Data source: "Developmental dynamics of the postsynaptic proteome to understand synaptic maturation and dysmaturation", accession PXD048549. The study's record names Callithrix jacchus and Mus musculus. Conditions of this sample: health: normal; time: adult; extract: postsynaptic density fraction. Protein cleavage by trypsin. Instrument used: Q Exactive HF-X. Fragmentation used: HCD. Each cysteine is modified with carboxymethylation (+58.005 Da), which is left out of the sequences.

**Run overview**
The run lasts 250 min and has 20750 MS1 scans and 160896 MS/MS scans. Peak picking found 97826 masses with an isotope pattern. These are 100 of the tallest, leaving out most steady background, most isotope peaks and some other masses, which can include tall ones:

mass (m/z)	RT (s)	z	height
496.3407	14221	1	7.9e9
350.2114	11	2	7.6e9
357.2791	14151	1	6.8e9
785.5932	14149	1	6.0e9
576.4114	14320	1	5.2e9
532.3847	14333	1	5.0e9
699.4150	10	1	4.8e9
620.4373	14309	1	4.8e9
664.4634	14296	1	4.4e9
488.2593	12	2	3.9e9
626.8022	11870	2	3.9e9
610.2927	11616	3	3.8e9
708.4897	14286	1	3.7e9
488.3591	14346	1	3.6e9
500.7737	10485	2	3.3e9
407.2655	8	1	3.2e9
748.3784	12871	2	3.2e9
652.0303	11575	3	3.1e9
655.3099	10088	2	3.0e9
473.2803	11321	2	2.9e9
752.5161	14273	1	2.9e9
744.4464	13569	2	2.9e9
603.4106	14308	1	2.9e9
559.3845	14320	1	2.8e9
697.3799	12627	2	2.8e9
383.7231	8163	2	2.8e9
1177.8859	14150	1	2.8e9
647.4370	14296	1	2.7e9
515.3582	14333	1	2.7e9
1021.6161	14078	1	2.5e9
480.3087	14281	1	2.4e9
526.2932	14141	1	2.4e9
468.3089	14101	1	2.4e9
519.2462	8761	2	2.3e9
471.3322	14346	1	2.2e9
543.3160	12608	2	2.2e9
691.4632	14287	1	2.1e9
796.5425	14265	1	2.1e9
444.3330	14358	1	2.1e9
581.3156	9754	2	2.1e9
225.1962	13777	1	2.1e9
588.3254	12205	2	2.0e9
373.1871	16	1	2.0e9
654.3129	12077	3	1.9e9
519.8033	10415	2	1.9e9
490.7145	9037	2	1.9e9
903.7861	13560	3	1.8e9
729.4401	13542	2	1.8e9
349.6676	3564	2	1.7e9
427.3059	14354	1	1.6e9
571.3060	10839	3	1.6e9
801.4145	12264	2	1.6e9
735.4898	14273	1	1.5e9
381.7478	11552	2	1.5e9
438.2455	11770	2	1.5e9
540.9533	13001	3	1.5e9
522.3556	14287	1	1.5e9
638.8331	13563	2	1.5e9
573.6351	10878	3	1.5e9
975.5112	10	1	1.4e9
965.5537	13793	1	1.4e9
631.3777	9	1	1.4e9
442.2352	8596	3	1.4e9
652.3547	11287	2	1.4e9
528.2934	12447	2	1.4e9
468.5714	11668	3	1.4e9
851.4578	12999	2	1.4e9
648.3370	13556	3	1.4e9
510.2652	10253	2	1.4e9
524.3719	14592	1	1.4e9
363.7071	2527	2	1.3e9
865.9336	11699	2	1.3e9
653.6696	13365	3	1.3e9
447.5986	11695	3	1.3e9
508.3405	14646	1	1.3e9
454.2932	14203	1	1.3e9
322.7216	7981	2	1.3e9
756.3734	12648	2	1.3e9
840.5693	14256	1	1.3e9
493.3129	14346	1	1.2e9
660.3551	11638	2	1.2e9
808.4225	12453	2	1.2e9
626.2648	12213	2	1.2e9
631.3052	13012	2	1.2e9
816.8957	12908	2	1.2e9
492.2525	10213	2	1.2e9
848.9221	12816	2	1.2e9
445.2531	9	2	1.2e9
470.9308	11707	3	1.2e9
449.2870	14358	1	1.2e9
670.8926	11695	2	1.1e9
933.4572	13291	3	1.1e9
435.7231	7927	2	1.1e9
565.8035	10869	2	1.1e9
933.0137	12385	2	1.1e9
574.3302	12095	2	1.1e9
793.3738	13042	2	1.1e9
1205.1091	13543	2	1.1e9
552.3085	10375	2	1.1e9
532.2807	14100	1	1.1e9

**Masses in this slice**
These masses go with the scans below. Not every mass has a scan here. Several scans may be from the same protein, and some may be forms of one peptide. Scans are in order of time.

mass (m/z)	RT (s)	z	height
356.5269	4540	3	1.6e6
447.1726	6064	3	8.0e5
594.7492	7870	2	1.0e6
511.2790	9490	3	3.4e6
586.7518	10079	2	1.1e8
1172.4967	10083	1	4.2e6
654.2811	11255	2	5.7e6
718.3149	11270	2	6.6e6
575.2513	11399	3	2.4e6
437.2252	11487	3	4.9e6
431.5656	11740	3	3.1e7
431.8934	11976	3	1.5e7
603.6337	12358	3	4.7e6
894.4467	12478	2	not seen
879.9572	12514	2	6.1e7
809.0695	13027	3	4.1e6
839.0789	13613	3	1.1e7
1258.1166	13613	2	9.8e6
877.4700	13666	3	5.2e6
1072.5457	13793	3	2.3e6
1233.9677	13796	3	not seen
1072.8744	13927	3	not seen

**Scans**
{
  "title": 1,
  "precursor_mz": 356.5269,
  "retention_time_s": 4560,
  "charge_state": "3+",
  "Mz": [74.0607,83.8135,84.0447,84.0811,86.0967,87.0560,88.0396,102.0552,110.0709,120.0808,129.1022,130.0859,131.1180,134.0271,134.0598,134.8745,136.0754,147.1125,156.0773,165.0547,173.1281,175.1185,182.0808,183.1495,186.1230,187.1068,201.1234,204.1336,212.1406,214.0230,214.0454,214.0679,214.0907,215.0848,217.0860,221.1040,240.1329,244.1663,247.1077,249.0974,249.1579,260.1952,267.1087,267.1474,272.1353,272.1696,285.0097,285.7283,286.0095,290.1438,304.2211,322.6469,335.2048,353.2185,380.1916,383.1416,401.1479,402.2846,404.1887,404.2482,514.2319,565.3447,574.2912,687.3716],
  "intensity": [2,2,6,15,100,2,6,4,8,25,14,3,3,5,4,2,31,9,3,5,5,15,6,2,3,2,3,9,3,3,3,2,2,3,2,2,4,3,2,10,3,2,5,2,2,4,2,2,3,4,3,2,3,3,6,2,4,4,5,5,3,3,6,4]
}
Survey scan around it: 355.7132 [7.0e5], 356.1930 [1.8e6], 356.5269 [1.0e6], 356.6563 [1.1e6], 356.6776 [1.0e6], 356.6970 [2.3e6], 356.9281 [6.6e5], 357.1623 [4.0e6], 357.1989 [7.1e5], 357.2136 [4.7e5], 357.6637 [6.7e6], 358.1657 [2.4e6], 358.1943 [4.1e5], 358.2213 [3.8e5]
Possible sequences: no peptide assigned

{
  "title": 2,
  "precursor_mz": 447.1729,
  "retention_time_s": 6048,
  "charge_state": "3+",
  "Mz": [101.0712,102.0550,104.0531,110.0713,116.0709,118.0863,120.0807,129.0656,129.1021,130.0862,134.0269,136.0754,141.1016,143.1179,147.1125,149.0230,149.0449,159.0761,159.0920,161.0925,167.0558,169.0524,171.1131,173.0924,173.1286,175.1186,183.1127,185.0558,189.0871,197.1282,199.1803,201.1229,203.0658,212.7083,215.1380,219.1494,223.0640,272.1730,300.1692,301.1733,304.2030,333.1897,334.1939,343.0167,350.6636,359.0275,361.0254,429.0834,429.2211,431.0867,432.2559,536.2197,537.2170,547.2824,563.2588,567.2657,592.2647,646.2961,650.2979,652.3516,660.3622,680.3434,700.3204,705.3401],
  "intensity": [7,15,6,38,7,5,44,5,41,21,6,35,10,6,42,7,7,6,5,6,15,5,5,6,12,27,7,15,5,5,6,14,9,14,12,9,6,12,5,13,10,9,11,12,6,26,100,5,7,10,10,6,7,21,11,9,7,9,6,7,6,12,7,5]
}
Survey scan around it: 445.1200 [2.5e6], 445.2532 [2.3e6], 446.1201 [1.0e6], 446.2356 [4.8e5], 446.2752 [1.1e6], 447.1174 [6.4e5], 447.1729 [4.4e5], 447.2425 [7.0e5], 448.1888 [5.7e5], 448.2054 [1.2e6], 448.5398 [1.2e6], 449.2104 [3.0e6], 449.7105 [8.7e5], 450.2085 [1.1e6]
Possible sequences:
1. DDCTFHQCVR, probability 35%
2. GAGDCSDEEVDGK, probability 5%
Source protein: AP-2 complex subunit mu (Ap2m1, P84091, Mus musculus), if the peptide is right
Fragment assignments, taking the likeliest candidate:
m/z 101.0712: immonium Q
m/z 110.0713: immonium H
m/z 120.0807: immonium F
m/z 175.1186: y1
m/z 203.0658: a2
m/z 350.6636: y5^2
m/z 563.2588: y4
m/z 700.3204: y5

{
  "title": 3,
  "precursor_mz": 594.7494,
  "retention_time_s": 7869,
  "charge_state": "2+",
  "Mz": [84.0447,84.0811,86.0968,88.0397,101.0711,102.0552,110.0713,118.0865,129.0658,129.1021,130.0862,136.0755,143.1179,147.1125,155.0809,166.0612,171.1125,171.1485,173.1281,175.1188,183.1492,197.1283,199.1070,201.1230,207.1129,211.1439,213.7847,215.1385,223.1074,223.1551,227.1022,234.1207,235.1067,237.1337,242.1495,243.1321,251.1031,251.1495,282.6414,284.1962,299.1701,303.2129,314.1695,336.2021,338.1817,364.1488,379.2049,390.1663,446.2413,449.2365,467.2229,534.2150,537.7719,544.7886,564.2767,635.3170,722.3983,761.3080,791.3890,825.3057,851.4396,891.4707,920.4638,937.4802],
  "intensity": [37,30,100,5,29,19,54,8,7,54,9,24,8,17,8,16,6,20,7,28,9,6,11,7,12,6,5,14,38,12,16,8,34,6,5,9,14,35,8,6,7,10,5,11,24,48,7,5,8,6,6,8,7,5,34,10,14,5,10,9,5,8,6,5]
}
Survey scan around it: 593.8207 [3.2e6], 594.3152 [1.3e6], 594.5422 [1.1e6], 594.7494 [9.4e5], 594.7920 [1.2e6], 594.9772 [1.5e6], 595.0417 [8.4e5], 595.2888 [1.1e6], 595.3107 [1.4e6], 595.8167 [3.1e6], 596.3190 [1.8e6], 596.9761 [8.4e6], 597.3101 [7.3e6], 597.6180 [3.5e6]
Possible sequences:
1. SYLSGM(ox)PECK, probability 90%
Source protein: AP-2 complex subunit mu (Ap2m1, P84091, Mus musculus)
Fragment assignments:
m/z 84.0447: immonium E-H2O
m/z 84.0811: immonium K-NH3
m/z 86.0968: immonium L/I
m/z 102.0552: immonium E
m/z 129.1021: y1-H2O
m/z 130.0862: y1-NH3
m/z 136.0755: immonium Y
m/z 147.1125: y1
m/z 223.1074: a2
m/z 251.1031: b2
m/z 534.2150: y4
m/z 761.3080: y7-CH4SO
m/z 825.3057: y7

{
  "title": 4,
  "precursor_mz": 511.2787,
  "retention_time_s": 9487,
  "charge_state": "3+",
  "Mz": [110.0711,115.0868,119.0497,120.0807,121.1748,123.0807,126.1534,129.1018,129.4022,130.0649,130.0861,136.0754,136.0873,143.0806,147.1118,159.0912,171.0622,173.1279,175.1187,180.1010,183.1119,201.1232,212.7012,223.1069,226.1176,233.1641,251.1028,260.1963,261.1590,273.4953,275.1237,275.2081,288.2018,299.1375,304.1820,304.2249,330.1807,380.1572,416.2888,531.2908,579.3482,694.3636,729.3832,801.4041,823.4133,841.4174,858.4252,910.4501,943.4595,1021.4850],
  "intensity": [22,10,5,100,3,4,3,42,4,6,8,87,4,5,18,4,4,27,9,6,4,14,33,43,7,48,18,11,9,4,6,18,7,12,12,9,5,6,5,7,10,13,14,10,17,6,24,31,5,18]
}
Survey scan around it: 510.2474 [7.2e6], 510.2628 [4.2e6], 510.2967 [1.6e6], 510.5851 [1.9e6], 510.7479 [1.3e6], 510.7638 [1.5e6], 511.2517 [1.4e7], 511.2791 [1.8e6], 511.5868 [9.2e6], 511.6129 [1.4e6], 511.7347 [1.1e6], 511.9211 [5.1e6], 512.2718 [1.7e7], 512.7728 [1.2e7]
Possible sequences: unidentified

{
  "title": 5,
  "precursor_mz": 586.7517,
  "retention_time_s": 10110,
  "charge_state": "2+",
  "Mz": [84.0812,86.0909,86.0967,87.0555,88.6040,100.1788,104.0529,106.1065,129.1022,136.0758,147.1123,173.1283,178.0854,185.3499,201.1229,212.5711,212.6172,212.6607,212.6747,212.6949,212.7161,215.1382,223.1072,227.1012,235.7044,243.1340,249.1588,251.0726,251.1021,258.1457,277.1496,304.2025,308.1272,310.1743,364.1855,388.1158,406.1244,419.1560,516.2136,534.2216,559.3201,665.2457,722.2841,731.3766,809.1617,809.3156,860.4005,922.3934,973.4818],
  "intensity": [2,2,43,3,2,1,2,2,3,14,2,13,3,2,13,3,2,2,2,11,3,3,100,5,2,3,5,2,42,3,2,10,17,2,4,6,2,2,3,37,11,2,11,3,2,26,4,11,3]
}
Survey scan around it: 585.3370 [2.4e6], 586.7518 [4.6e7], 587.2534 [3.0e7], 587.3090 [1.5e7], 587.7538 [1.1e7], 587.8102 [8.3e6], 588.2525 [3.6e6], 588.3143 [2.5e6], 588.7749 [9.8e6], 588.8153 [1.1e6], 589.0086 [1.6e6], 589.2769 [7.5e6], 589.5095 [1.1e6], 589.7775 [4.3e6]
Compared with scan 3, the neutral mass is about 16.00 Da lighter. Recurring here: that scan's b2, y1 and y4. Shifted by that mass: that scan's y7 to 809.3156.
Possible sequences:
1. SYLSGMPECK, probability 99%
Source protein: AP-2 complex subunit mu (Ap2m1, P84091, Mus musculus)
Fragment assignments:
m/z 84.0812: immonium K-NH3
m/z 86.0967: immonium L/I
m/z 104.0529: immonium M
m/z 129.1022: y1-H2O
m/z 136.0758: immonium Y
m/z 147.1123: y1
m/z 173.1283: LS-CO internal
m/z 201.1229: LS internal
m/z 223.1072: a2
m/z 227.1012: PE internal
m/z 251.1021: b2
m/z 258.1457: LSG internal
m/z 308.1272: y2
m/z 364.1855: b3
m/z 388.1158: PEC internal
m/z 419.1560: y3-H2O
m/z 516.2136: y4-H2O
m/z 534.2216: y4
m/z 722.2841: y6
m/z 809.3156: y7
m/z 922.3934: y8

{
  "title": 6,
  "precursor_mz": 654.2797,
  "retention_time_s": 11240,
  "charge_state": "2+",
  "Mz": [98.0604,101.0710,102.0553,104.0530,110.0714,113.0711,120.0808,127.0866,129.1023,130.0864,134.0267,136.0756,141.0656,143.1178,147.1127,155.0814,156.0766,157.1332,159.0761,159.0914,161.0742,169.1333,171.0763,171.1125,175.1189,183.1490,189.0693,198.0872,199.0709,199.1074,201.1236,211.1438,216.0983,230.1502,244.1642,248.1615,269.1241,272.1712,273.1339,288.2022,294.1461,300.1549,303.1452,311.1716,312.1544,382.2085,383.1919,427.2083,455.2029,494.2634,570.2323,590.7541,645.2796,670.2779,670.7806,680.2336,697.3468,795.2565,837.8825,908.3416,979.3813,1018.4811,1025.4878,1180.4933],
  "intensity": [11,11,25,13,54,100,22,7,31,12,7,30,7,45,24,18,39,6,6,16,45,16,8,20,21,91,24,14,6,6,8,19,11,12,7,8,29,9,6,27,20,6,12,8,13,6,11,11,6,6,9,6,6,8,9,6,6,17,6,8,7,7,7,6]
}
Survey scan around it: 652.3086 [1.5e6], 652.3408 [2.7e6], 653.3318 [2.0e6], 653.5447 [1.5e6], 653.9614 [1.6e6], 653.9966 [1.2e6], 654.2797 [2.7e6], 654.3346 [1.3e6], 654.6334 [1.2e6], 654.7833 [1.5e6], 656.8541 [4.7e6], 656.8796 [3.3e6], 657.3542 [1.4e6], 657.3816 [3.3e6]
Possible sequences:
1. QSIAIDDCTFH, probability 99%
Source protein: AP-2 complex subunit mu (Ap2m1, P84091, Mus musculus)
Fragment assignments:
m/z 101.0710: a1
m/z 110.0714: immonium H
m/z 120.0808: immonium F
m/z 156.0766: y1
m/z 198.0872: b2-H2O
m/z 199.0709: b2-NH3
m/z 216.0983: b2
m/z 300.1549: AID internal
m/z 303.1452: y2
m/z 311.1716: b3-H2O
m/z 312.1544: b3-NH3
m/z 382.2085: b4-H2O
m/z 383.1919: b4-NH3
m/z 645.2796: precursor-H2O^2
m/z 680.2336: y5
m/z 795.2565: y6
m/z 908.3416: y7
m/z 979.3813: y8

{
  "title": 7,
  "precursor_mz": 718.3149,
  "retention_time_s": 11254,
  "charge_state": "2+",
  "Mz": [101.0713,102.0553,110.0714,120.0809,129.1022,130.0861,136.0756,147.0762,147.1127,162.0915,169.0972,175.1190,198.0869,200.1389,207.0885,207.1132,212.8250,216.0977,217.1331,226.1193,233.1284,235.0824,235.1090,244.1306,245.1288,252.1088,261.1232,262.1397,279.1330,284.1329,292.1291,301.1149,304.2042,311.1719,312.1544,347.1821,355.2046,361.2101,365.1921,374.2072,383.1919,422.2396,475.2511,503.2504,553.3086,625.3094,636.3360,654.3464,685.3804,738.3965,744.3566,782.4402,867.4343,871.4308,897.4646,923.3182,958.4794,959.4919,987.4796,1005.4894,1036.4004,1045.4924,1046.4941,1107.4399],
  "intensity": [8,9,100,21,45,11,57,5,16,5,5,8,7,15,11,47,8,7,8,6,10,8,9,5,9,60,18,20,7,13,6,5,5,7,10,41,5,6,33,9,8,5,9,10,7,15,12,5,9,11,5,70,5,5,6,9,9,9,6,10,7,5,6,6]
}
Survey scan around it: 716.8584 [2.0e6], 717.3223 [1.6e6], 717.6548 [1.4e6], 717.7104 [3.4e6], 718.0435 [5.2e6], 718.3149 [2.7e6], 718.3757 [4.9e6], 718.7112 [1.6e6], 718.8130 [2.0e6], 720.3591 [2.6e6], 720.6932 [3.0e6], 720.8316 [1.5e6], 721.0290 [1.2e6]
Against scan 6, the neutral mass is about 128.07 Da heavier. The peaks in common include scan 6's b2. Moved by the same mass: scan 6's y6 to 923.3182 (y7 here), y7 to 1036.4004 (y8 here), y8 to 1107.4399 (y9 here).
Possible sequences:
1. QSIAIDDCTFHQ, probability 85%
Source protein: AP-2 complex subunit mu (Ap2m1, P84091, Mus musculus)
Fragment assignments:
m/z 101.0713: a1
m/z 110.0714: immonium H
m/z 120.0809: immonium F
m/z 147.0762: y1
m/z 198.0869: b2-H2O
m/z 216.0977: b2
m/z 284.1329: y2
m/z 311.1719: b3-H2O
m/z 312.1544: b3-NH3
m/z 383.1919: b4-NH3
m/z 923.3182: y7
m/z 1036.4004: y8
m/z 1107.4399: y9

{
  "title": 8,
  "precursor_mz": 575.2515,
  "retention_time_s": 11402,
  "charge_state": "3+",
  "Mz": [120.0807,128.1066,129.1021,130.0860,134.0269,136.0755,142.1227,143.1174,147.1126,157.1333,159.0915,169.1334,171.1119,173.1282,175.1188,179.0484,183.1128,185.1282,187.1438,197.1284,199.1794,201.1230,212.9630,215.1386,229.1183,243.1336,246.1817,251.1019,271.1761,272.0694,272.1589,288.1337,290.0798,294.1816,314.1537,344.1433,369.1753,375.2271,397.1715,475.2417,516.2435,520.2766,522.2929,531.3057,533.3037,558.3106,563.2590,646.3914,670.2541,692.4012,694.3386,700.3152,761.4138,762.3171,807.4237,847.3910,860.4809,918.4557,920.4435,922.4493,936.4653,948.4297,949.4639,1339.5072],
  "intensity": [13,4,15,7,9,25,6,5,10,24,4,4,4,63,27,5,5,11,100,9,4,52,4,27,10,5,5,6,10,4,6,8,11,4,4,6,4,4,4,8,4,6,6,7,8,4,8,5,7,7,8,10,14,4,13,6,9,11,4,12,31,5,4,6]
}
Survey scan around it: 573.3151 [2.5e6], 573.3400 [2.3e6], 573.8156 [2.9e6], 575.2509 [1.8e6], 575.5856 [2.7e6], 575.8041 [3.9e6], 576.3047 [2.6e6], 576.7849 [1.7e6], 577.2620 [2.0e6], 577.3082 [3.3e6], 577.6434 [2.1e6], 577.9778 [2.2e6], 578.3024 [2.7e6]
Possible sequences:
1. SIAIDDCTFHQCVR, probability 99%
Source protein: AP-2 complex subunit mu (Ap2m1, P84091, Mus musculus)
Fragment assignments:
m/z 120.0807: immonium F
m/z 173.1282: a2
m/z 175.1188: y1
m/z 183.1128: b2-H2O
m/z 201.1230: b2
m/z 272.1589: b3
m/z 344.1433: IDD internal
m/z 563.2590: y4
m/z 670.2541: y10^2
m/z 700.3152: y5
m/z 762.3171: y12^2
m/z 847.3910: y6
m/z 948.4297: y7
m/z 1339.5072: y10

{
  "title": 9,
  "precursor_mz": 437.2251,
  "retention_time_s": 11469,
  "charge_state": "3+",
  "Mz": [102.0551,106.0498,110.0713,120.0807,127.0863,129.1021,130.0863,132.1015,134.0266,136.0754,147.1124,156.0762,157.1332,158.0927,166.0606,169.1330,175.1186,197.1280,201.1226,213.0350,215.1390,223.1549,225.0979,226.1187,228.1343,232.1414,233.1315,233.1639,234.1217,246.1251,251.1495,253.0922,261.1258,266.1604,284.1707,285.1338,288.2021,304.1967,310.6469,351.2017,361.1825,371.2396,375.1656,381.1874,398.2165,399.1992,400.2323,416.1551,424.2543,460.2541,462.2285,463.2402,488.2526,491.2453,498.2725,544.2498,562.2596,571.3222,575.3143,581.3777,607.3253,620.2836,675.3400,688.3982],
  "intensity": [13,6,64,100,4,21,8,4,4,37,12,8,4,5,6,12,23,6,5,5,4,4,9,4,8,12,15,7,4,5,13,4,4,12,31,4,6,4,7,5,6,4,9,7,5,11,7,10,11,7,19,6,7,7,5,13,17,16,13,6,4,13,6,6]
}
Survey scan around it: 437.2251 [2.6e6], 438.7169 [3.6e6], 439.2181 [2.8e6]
Possible sequences:
1. M(ox)IGGLFIYN(deam)HK, probability 98%
Source protein: AP-2 complex subunit mu (Ap2m1, P84091, Mus musculus)
Fragment assignments:
m/z 110.0713: immonium H
m/z 120.0807: immonium F
m/z 129.1021: y1-H2O
m/z 130.0863: y1-NH3
m/z 136.0754: immonium Y
m/z 147.1124: y1
m/z 197.1280: b2-CH4SO
m/z 225.0979: N(deam)H-CO internal
m/z 228.1343: IGG internal
m/z 233.1315: a2
m/z 253.0922: N(deam)H internal
m/z 261.1258: b2
m/z 266.1604: y2-H2O
m/z 284.1707: y2
m/z 375.1656: b4
m/z 381.1874: y3-H2O
m/z 399.1992: y3
m/z 416.1551: YN(deam)H internal
m/z 424.2543: b5-CH4SO
m/z 460.2541: a5
m/z 488.2526: b5
m/z 544.2498: y4-H2O
m/z 562.2596: y4
m/z 571.3222: b6-CH4SO
m/z 675.3400: y5

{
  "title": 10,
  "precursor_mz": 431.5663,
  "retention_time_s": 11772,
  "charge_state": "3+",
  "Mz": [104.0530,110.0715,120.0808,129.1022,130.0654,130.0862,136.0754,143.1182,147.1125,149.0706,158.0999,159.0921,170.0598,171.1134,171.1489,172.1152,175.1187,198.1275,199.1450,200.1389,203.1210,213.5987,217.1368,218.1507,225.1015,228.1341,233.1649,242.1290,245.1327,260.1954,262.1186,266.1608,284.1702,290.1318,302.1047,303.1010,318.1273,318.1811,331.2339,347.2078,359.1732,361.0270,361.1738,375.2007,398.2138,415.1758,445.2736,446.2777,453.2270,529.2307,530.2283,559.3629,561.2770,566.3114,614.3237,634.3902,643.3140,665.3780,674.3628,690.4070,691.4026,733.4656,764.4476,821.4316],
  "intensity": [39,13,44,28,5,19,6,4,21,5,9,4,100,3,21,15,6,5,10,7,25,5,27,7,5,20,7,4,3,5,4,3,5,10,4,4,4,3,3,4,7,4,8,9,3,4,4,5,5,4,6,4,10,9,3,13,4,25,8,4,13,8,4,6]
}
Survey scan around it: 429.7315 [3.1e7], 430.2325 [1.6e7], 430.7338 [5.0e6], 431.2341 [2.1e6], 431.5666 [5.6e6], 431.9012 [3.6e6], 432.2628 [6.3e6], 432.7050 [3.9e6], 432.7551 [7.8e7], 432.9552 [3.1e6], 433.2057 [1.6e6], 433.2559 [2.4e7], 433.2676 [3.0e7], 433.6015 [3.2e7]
Possible sequences:
1. MIGGLFIYNHK, probability 99%
Source protein: AP-2 complex subunit mu (Ap2m1, P84091, Mus musculus)
Fragment assignments:
m/z 104.0530: immonium M
m/z 110.0715: immonium H
m/z 120.0808: immonium F
m/z 129.1022: y1-H2O
m/z 130.0862: y1-NH3
m/z 136.0754: immonium Y
m/z 147.1125: y1
m/z 217.1368: a2
m/z 228.1341: IGG internal
m/z 245.1327: b2
m/z 266.1608: y2-H2O
m/z 284.1702: y2
m/z 318.1811: GLF internal
m/z 359.1732: b4
m/z 375.2007: GGLF internal
m/z 398.2138: y3
m/z 561.2770: y4
m/z 674.3628: y5
m/z 821.4316: y6

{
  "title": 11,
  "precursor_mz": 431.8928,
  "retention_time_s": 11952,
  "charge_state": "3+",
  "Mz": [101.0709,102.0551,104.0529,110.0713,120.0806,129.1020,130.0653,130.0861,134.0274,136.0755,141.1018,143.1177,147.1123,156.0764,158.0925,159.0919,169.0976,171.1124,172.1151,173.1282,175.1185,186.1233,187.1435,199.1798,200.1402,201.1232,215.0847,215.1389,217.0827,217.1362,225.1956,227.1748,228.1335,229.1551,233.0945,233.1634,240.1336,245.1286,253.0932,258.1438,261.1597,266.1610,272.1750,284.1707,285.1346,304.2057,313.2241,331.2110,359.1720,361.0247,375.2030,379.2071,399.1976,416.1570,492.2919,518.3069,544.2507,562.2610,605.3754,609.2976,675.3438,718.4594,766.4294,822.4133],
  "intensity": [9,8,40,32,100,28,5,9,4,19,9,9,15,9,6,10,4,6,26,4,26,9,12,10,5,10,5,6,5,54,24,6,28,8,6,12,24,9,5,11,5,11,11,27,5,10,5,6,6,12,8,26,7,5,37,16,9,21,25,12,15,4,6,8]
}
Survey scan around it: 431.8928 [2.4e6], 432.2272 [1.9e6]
Relative to scan 10, the neutral mass is about 0.98 Da heavier. The peaks in common include that scan's b2, b4, y1 and y2. Shifted by that mass: scan 10's y3 to 399.1976, y4 to 562.2610, y5 to 675.3438, y6 to 822.4133.
Possible sequences:
1. MIGGLFIYN(deam)HK, probability 99%
Source protein: AP-2 complex subunit mu (Ap2m1, P84091, Mus musculus)
Fragment assignments:
m/z 104.0529: immonium M
m/z 110.0713: immonium H
m/z 120.0806: immonium F
m/z 129.1020: y1-H2O
m/z 130.0861: y1-NH3
m/z 136.0755: immonium Y
m/z 147.1123: y1
m/z 217.1362: a2
m/z 228.1335: IGG internal
m/z 245.1286: b2
m/z 266.1610: y2-H2O
m/z 284.1707: y2
m/z 359.1720: b4
m/z 375.2030: GGLF internal
m/z 399.1976: y3
m/z 416.1570: YN(deam)H internal
m/z 544.2507: y4-H2O
m/z 562.2610: y4
m/z 675.3438: y5
m/z 822.4133: y6

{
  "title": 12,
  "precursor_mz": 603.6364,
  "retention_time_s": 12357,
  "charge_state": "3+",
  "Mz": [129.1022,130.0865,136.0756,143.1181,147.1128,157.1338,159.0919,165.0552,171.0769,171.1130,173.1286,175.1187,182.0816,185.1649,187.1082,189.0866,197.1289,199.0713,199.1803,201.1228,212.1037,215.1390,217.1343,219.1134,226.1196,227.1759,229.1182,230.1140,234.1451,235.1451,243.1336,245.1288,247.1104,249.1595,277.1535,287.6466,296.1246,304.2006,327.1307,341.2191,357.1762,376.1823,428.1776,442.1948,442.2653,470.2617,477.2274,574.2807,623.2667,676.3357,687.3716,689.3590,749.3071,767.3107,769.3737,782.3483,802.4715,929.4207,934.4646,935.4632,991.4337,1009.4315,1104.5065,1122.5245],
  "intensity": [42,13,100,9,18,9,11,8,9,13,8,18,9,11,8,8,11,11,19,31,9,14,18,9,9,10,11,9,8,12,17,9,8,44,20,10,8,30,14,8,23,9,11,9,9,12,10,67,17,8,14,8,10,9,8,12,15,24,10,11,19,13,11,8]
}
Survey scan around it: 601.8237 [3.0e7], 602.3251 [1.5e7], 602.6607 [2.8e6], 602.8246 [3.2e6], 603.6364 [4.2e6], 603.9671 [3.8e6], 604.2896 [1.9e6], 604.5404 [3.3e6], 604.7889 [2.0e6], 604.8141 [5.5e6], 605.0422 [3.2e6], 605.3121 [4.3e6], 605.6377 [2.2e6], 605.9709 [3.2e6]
Possible sequences:
1. ESQISAEIELLPTNDK plus a sodium ion in place of a proton (+21.982 Da), site not determined, probability 90%
Source protein: AP-2 complex subunit mu (Ap2m1, P84091, Mus musculus)
Fragment assignments:
m/z 129.1022: y1-H2O
m/z 130.0865: y1-NH3
m/z 147.1128: y1
m/z 189.0866: a2
m/z 199.0713: b2-H2O
m/z 230.1140: y4-H2O^2
m/z 287.6466: y5^2
m/z 327.1307: b3-H2O
m/z 376.1823: y3
m/z 428.1776: PTND internal
m/z 477.2274: y4
m/z 574.2807: y5
m/z 676.3357: y12^2
m/z 687.3716: y6
m/z 749.3071: b7-H2O
m/z 767.3107: b7
m/z 991.4337: b9-H2O
m/z 1009.4315: b9
m/z 1104.5065: b10-H2O
m/z 1122.5245: b10

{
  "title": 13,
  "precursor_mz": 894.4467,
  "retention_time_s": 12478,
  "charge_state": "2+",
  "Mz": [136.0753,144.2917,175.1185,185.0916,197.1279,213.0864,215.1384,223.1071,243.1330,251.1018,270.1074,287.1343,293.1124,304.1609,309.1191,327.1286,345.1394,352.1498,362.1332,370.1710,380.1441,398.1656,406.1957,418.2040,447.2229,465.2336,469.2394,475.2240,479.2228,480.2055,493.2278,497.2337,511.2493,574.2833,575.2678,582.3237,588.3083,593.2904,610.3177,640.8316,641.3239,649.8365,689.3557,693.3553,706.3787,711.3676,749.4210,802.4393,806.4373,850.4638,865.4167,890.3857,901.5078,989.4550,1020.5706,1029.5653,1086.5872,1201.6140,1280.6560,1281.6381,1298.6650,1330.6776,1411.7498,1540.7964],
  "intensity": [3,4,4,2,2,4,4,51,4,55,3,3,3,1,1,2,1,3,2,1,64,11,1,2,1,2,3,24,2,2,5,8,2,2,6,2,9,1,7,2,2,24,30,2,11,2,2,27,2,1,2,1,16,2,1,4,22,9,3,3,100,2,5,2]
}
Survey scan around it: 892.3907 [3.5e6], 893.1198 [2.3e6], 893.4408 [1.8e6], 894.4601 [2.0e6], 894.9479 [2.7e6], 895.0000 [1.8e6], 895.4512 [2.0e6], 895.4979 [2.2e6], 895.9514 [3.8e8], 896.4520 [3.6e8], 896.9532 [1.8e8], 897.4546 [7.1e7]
Possible sequences: no reliable match

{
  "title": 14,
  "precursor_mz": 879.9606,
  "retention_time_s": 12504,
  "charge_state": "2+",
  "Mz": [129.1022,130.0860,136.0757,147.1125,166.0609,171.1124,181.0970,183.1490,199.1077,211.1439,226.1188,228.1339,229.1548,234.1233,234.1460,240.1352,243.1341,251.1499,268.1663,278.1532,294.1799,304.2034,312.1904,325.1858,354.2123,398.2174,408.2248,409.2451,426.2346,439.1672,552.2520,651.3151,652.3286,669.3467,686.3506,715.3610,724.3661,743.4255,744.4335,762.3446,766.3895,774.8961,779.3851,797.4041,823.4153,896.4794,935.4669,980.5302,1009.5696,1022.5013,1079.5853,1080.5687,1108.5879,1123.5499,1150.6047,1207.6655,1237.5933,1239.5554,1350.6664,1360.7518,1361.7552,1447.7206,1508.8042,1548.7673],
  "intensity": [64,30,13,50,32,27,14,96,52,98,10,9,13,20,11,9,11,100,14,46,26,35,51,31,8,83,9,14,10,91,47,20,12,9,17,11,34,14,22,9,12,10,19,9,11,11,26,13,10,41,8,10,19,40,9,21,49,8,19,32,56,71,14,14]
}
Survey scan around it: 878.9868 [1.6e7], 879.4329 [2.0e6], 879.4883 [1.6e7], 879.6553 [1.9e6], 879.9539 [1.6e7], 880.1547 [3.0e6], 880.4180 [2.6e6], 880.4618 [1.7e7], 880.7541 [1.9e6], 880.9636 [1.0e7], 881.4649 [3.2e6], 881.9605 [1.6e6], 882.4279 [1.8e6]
Possible sequences:
1. IPTPLNTSGVQVICMK, probability 99%
Source protein: AP-2 complex subunit mu (Ap2m1, P84091, Mus musculus)
Fragment assignments:
m/z 129.1022: y1-H2O
m/z 130.0860: y1-NH3
m/z 147.1125: y1
m/z 171.1124: PT-CO internal
m/z 181.0970: PT-H2O internal
m/z 183.1490: a2
m/z 199.1077: PT internal
m/z 211.1439: b2
m/z 228.1339: LN internal
m/z 278.1532: y2
m/z 294.1799: b3-H2O
m/z 312.1904: b3
m/z 325.1858: PLN internal
m/z 409.2451: b4
m/z 426.2346: TPLN internal
m/z 439.1672: y3
m/z 552.2520: y4
m/z 651.3151: y5
m/z 715.3610: y13-H2O^2
m/z 724.3661: y13^2
m/z 762.3446: y6-NH3
m/z 766.3895: y14-NH3^2
m/z 774.8961: y14^2
m/z 779.3851: y6
m/z 823.4153: y15^2
m/z 935.4669: y8
m/z 980.5302: b10
m/z 1022.5013: y9
m/z 1108.5879: b11
m/z 1123.5499: y10
m/z 1207.6655: b12
m/z 1237.5933: y11
m/z 1350.6664: y12
m/z 1447.7206: y13
m/z 1548.7673: y14

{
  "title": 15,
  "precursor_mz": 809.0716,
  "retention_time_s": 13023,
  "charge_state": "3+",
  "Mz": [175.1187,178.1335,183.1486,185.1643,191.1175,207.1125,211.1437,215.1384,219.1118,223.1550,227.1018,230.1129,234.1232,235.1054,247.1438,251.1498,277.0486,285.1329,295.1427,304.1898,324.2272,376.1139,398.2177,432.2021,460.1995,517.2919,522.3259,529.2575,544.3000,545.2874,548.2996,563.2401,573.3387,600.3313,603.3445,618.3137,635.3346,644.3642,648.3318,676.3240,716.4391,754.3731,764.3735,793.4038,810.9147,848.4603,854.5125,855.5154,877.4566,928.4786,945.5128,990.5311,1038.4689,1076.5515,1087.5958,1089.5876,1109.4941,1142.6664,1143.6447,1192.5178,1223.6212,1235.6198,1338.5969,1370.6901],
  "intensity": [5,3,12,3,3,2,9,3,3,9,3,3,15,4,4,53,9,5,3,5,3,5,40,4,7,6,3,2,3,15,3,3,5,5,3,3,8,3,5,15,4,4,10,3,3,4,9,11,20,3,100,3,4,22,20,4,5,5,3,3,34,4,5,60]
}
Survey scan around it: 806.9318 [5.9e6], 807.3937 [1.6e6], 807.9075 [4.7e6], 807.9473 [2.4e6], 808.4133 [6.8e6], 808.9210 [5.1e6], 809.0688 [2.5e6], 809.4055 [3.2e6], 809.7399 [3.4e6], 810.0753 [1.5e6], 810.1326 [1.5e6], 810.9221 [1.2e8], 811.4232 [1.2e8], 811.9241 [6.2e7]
Possible sequences:
1. KLDVFLCCATQPIIESSSNIK, probability 99%
Source protein: Protein XRP2 (RP2, F6ZU00)
Fragment assignments:
m/z 324.2272: PII internal
m/z 544.3000: y10^2
m/z 548.2996: y5
m/z 603.3445: b5
m/z 618.3137: y6-NH3
m/z 635.3346: y6
m/z 716.4391: b6
m/z 764.3735: y7
m/z 877.4566: b7
m/z 990.5311: y9
m/z 1038.4689: b8
m/z 1087.5958: y10
m/z 1109.4941: b9
m/z 1192.5178: b10-H2O
m/z 1338.5969: b11
m/z 1370.6901: y13-NH3

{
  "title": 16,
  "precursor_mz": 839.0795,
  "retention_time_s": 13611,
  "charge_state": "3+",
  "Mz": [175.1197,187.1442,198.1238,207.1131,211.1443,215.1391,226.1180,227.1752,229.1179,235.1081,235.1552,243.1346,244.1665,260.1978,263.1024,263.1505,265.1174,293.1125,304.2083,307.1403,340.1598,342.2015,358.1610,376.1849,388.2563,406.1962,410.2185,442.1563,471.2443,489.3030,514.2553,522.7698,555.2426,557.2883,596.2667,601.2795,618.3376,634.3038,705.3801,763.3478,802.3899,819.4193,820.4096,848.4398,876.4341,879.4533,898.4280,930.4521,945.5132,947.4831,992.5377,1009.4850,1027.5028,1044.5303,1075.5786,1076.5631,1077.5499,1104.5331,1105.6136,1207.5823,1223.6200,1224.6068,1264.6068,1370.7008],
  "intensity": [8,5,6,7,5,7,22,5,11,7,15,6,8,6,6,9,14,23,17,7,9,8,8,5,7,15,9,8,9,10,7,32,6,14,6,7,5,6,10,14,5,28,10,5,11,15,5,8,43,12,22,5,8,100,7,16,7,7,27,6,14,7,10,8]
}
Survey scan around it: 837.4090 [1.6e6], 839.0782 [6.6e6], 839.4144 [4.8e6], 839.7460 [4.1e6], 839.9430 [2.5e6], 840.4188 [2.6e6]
Possible sequences:
1. YELLDEILDFGYPQNSETGALK, probability 99%
Source protein: AP-2 complex subunit mu (Ap2m1, P84091, Mus musculus)
Fragment assignments:
m/z 198.1238: PQ-CO internal
m/z 215.1391: EL-CO internal
m/z 226.1180: PQ internal
m/z 227.1752: LL internal
m/z 229.1179: LD internal
m/z 235.1081: DF-CO internal
m/z 243.1346: EL internal
m/z 260.1978: y2
m/z 263.1024: DF internal
m/z 265.1174: a2
m/z 293.1125: b2
m/z 340.1598: PQN internal
m/z 342.2015: LLD internal
m/z 358.1610: LDE internal
m/z 376.1849: LDF internal
m/z 388.2563: y4
m/z 406.1962: b3
m/z 410.2185: y8^2
m/z 471.2443: ELLD internal
m/z 489.3030: y5
m/z 514.2553: y10-NH3^2
m/z 522.7698: y10^2
m/z 618.3376: y6
m/z 634.3038: b5
m/z 705.3801: y7
m/z 763.3478: b6
m/z 802.3899: y8-NH3
m/z 819.4193: y8
m/z 820.4096: y15^2
m/z 848.4398: a7
m/z 876.4341: b7
m/z 930.4521: y9-NH3
m/z 947.4831: y9
m/z 1027.5028: y10-NH3
m/z 1044.5303: y10
m/z 1104.5331: b9
m/z 1207.5823: y11
m/z 1264.6068: y12

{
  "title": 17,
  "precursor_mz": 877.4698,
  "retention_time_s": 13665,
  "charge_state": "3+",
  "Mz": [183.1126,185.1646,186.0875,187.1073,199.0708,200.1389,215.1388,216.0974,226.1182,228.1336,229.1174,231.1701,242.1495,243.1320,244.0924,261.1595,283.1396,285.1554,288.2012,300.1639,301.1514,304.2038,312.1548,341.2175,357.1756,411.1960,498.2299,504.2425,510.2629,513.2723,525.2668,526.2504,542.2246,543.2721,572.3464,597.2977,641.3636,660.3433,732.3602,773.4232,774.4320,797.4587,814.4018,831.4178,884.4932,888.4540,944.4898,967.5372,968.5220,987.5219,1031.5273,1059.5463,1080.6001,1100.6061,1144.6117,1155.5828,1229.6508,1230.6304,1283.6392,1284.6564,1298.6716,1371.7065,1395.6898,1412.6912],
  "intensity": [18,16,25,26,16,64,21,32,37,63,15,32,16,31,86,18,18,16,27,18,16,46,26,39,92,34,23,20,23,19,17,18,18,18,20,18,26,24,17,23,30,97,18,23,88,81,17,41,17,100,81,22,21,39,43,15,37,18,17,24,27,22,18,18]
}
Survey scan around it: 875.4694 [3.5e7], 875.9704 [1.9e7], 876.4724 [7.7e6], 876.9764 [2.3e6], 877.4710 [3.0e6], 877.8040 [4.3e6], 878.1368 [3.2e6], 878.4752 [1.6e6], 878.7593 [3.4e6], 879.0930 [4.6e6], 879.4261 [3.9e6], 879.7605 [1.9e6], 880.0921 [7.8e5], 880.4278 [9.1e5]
Possible sequences: no confident match

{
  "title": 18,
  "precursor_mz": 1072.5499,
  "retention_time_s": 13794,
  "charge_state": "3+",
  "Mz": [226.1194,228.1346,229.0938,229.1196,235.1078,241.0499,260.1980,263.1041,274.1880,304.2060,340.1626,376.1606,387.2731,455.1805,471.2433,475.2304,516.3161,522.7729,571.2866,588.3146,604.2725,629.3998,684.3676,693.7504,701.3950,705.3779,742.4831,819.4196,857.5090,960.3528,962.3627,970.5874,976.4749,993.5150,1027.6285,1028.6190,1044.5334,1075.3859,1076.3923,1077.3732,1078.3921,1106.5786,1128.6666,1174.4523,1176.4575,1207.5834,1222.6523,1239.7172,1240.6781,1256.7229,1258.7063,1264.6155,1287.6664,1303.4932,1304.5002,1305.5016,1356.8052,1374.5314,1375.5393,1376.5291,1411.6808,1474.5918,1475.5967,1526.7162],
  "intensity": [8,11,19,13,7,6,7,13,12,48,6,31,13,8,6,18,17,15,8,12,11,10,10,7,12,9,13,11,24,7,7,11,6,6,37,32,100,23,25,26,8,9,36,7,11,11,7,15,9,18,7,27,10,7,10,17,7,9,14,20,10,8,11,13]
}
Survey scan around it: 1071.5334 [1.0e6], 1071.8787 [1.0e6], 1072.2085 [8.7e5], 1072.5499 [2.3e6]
Compared with scan 16, the neutral mass is about 700.41 Da heavier. Recurring here: scan 16's y2, y7, y8, y10, y10^2, y11 and y12. Moved by the same mass: scan 16's b2 to 993.5150 (b8 here).
Possible sequences:
1. NNFVLIYELLDEILDFGYPQNSETGALK, probability 90%
Source protein: AP-2 complex subunit mu (Ap2m1, P84091, Mus musculus)
Fragment assignments:
m/z 229.0938: b2
m/z 260.1980: y2
m/z 340.1626: PQN internal
m/z 376.1606: b3
m/z 471.2433: ELLD internal
m/z 475.2304: b4
m/z 522.7729: y10^2
m/z 571.2866: b5-NH3
m/z 588.3146: b5
m/z 684.3676: b6-NH3
m/z 701.3950: b6
m/z 705.3779: y7
m/z 819.4196: y8
m/z 976.4749: b8-NH3
m/z 993.5150: b8
m/z 1044.5334: y10
m/z 1106.5786: b9
m/z 1207.5834: y11
m/z 1264.6155: y12
m/z 1411.6808: y13
m/z 1526.7162: y14

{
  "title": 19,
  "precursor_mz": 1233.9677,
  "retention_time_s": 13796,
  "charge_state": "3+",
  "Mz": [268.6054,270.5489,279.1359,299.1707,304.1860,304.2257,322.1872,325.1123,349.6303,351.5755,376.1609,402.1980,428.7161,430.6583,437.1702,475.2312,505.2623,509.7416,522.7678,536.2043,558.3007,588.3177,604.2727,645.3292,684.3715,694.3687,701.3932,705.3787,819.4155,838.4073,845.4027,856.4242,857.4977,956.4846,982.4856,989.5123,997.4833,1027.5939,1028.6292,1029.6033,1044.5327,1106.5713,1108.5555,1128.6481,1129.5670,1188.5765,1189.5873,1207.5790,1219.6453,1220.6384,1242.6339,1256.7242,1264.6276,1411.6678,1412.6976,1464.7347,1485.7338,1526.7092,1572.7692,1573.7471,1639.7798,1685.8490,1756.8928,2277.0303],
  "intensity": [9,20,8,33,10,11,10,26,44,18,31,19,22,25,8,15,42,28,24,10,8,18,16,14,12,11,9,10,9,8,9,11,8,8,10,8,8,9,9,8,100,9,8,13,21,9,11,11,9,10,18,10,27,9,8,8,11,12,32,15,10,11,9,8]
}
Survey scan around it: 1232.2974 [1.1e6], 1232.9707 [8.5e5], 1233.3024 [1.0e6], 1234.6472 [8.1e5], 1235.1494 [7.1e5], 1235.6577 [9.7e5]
Compared with scan 18, the neutral mass is about 484.25 Da heavier. The peaks in common include that scan's y7, y8, y10, y10^2, y11, y12, y13 and y14.
Possible sequences:
1. ENIKNNFVLIYELLDEILDFGYPQNSETGALK, probability 90%
Source protein: AP-2 complex subunit mu (Ap2m1, P84091, Mus musculus)
Fragment assignments:
m/z 376.1609: NNF internal
m/z 475.2312: NNFV internal
m/z 522.7678: y10^2
m/z 705.3787: y7
m/z 819.4155: y8
m/z 1044.5327: y10
m/z 1189.5873: y11-H2O
m/z 1207.5790: y11
m/z 1264.6276: y12
m/z 1411.6678: y13
m/z 1485.7338: y26-NH3^2
m/z 1526.7092: y14
m/z 1639.7798: y15

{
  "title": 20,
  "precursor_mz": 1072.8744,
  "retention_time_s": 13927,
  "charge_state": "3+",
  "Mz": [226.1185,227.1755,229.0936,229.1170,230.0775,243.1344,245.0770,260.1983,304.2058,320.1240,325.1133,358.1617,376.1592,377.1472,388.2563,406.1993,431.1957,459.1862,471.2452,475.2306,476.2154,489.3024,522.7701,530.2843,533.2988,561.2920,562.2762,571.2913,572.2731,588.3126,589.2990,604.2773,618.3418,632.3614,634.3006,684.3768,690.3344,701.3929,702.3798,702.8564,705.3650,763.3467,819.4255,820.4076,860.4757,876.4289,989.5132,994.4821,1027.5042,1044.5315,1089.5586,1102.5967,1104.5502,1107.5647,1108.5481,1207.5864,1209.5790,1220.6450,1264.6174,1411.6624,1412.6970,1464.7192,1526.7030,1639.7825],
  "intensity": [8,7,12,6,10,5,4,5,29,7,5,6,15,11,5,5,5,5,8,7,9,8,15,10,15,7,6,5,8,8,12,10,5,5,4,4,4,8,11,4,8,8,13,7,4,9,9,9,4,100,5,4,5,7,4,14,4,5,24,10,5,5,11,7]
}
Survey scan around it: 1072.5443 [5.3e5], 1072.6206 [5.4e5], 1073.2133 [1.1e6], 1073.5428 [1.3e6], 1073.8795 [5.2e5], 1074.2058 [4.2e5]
Relative to scan 18, this peptide measures about 0.97 Da heavier. The peaks in common include scan 18's y7, y8, y10, y10^2, y11, y12, y13 and y14. Shifted by that mass: scan 18's b4 to 476.2154, b5 to 589.2990, b6 to 702.3798, b8 to 994.4821, b9 to 1107.5647.
Possible sequences:
1. NN(deam)FVLIYELLDEILDFGYPQNSETGALK, probability 65%
2. N(deam)NFVLIYELLDEILDFGYPQNSETGALK, probability 30%
Source protein: AP-2 complex subunit mu (Ap2m1, P84091, Mus musculus)
Fragment assignments, taking the likeliest candidate:
m/z 226.1185: PQ internal
m/z 227.1755: LI internal
m/z 229.1170: LD internal
m/z 230.0775: b2
m/z 243.1344: EL internal
m/z 245.0770: DE internal
m/z 260.1983: y2
m/z 320.1240: DFG internal
m/z 358.1617: LDE internal
m/z 377.1472: b3
m/z 388.2563: y4
m/z 406.1993: IYE internal
m/z 459.1862: b4-NH3
m/z 471.2452: ELLD internal
m/z 476.2154: b4
m/z 489.3024: y5
m/z 522.7701: y10^2
m/z 571.2913: b5-H2O
m/z 572.2731: b5-NH3
m/z 589.2990: b5
m/z 618.3418: y6
m/z 684.3768: b6-H2O
m/z 702.3798: b6
m/z 705.3650: y7
m/z 819.4255: y8
m/z 820.4076: y15^2
m/z 994.4821: b8
m/z 1027.5042: y10-NH3
m/z 1044.5315: y10
m/z 1089.5586: b9-H2O
m/z 1107.5647: b9
m/z 1207.5864: y11
m/z 1220.6450: b10
m/z 1264.6174: y12
m/z 1411.6624: y13
m/z 1464.7192: b12
m/z 1526.7030: y14
m/z 1639.7825: y15

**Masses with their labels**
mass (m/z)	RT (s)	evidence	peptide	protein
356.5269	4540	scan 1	unlabelled	-
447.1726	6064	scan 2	DDCTFHQCVR (only a guess)	Ap2m1, if the peptide is right
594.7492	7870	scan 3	SYLSGM(ox)PECK	Ap2m1
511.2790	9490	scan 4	unlabelled	-
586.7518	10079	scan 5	SYLSGMPECK	Ap2m1
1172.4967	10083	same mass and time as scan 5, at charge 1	SYLSGMPECK	Ap2m1
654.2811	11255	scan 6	QSIAIDDCTFH	Ap2m1
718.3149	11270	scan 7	QSIAIDDCTFHQ	Ap2m1
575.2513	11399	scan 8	SIAIDDCTFHQCVR	Ap2m1
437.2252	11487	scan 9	M(ox)IGGLFIYN(deam)HK	Ap2m1
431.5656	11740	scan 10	MIGGLFIYNHK	Ap2m1
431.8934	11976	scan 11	MIGGLFIYN(deam)HK	Ap2m1
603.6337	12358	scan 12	ESQISAEIELLPTNDK with a sodium ion in place of a proton (+21.982 Da) (unlocalised)	Ap2m1
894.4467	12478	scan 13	unlabelled	-
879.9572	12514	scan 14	IPTPLNTSGVQVICMK	Ap2m1
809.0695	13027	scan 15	KLDVFLCCATQPIIESSSNIK	RP2
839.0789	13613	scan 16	YELLDEILDFGYPQNSETGALK	Ap2m1
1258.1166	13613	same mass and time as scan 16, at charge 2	YELLDEILDFGYPQNSETGALK	Ap2m1
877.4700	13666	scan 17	unlabelled	-
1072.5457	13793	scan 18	NNFVLIYELLDEILDFGYPQNSETGALK	Ap2m1
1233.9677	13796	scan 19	ENIKNNFVLIYELLDEILDFGYPQNSETGALK	Ap2m1
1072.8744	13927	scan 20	NN(deam)FVLIYELLDEILDFGYPQNSETGALK (site uncertain)	Ap2m1

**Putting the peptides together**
- Scans 3, 5, 6, 7, 8, 9, 10, 11, 12, 14, 16, 18, 19 and 20: 10 peptides of AP-2 complex subunit mu (Ap2m1, P84091, Mus musculus). These scans cover residues 1-11, 99-130, 204-213, 239-253, 324-339 and 363-378 of its 435 residues. Scan 2 may belong here too.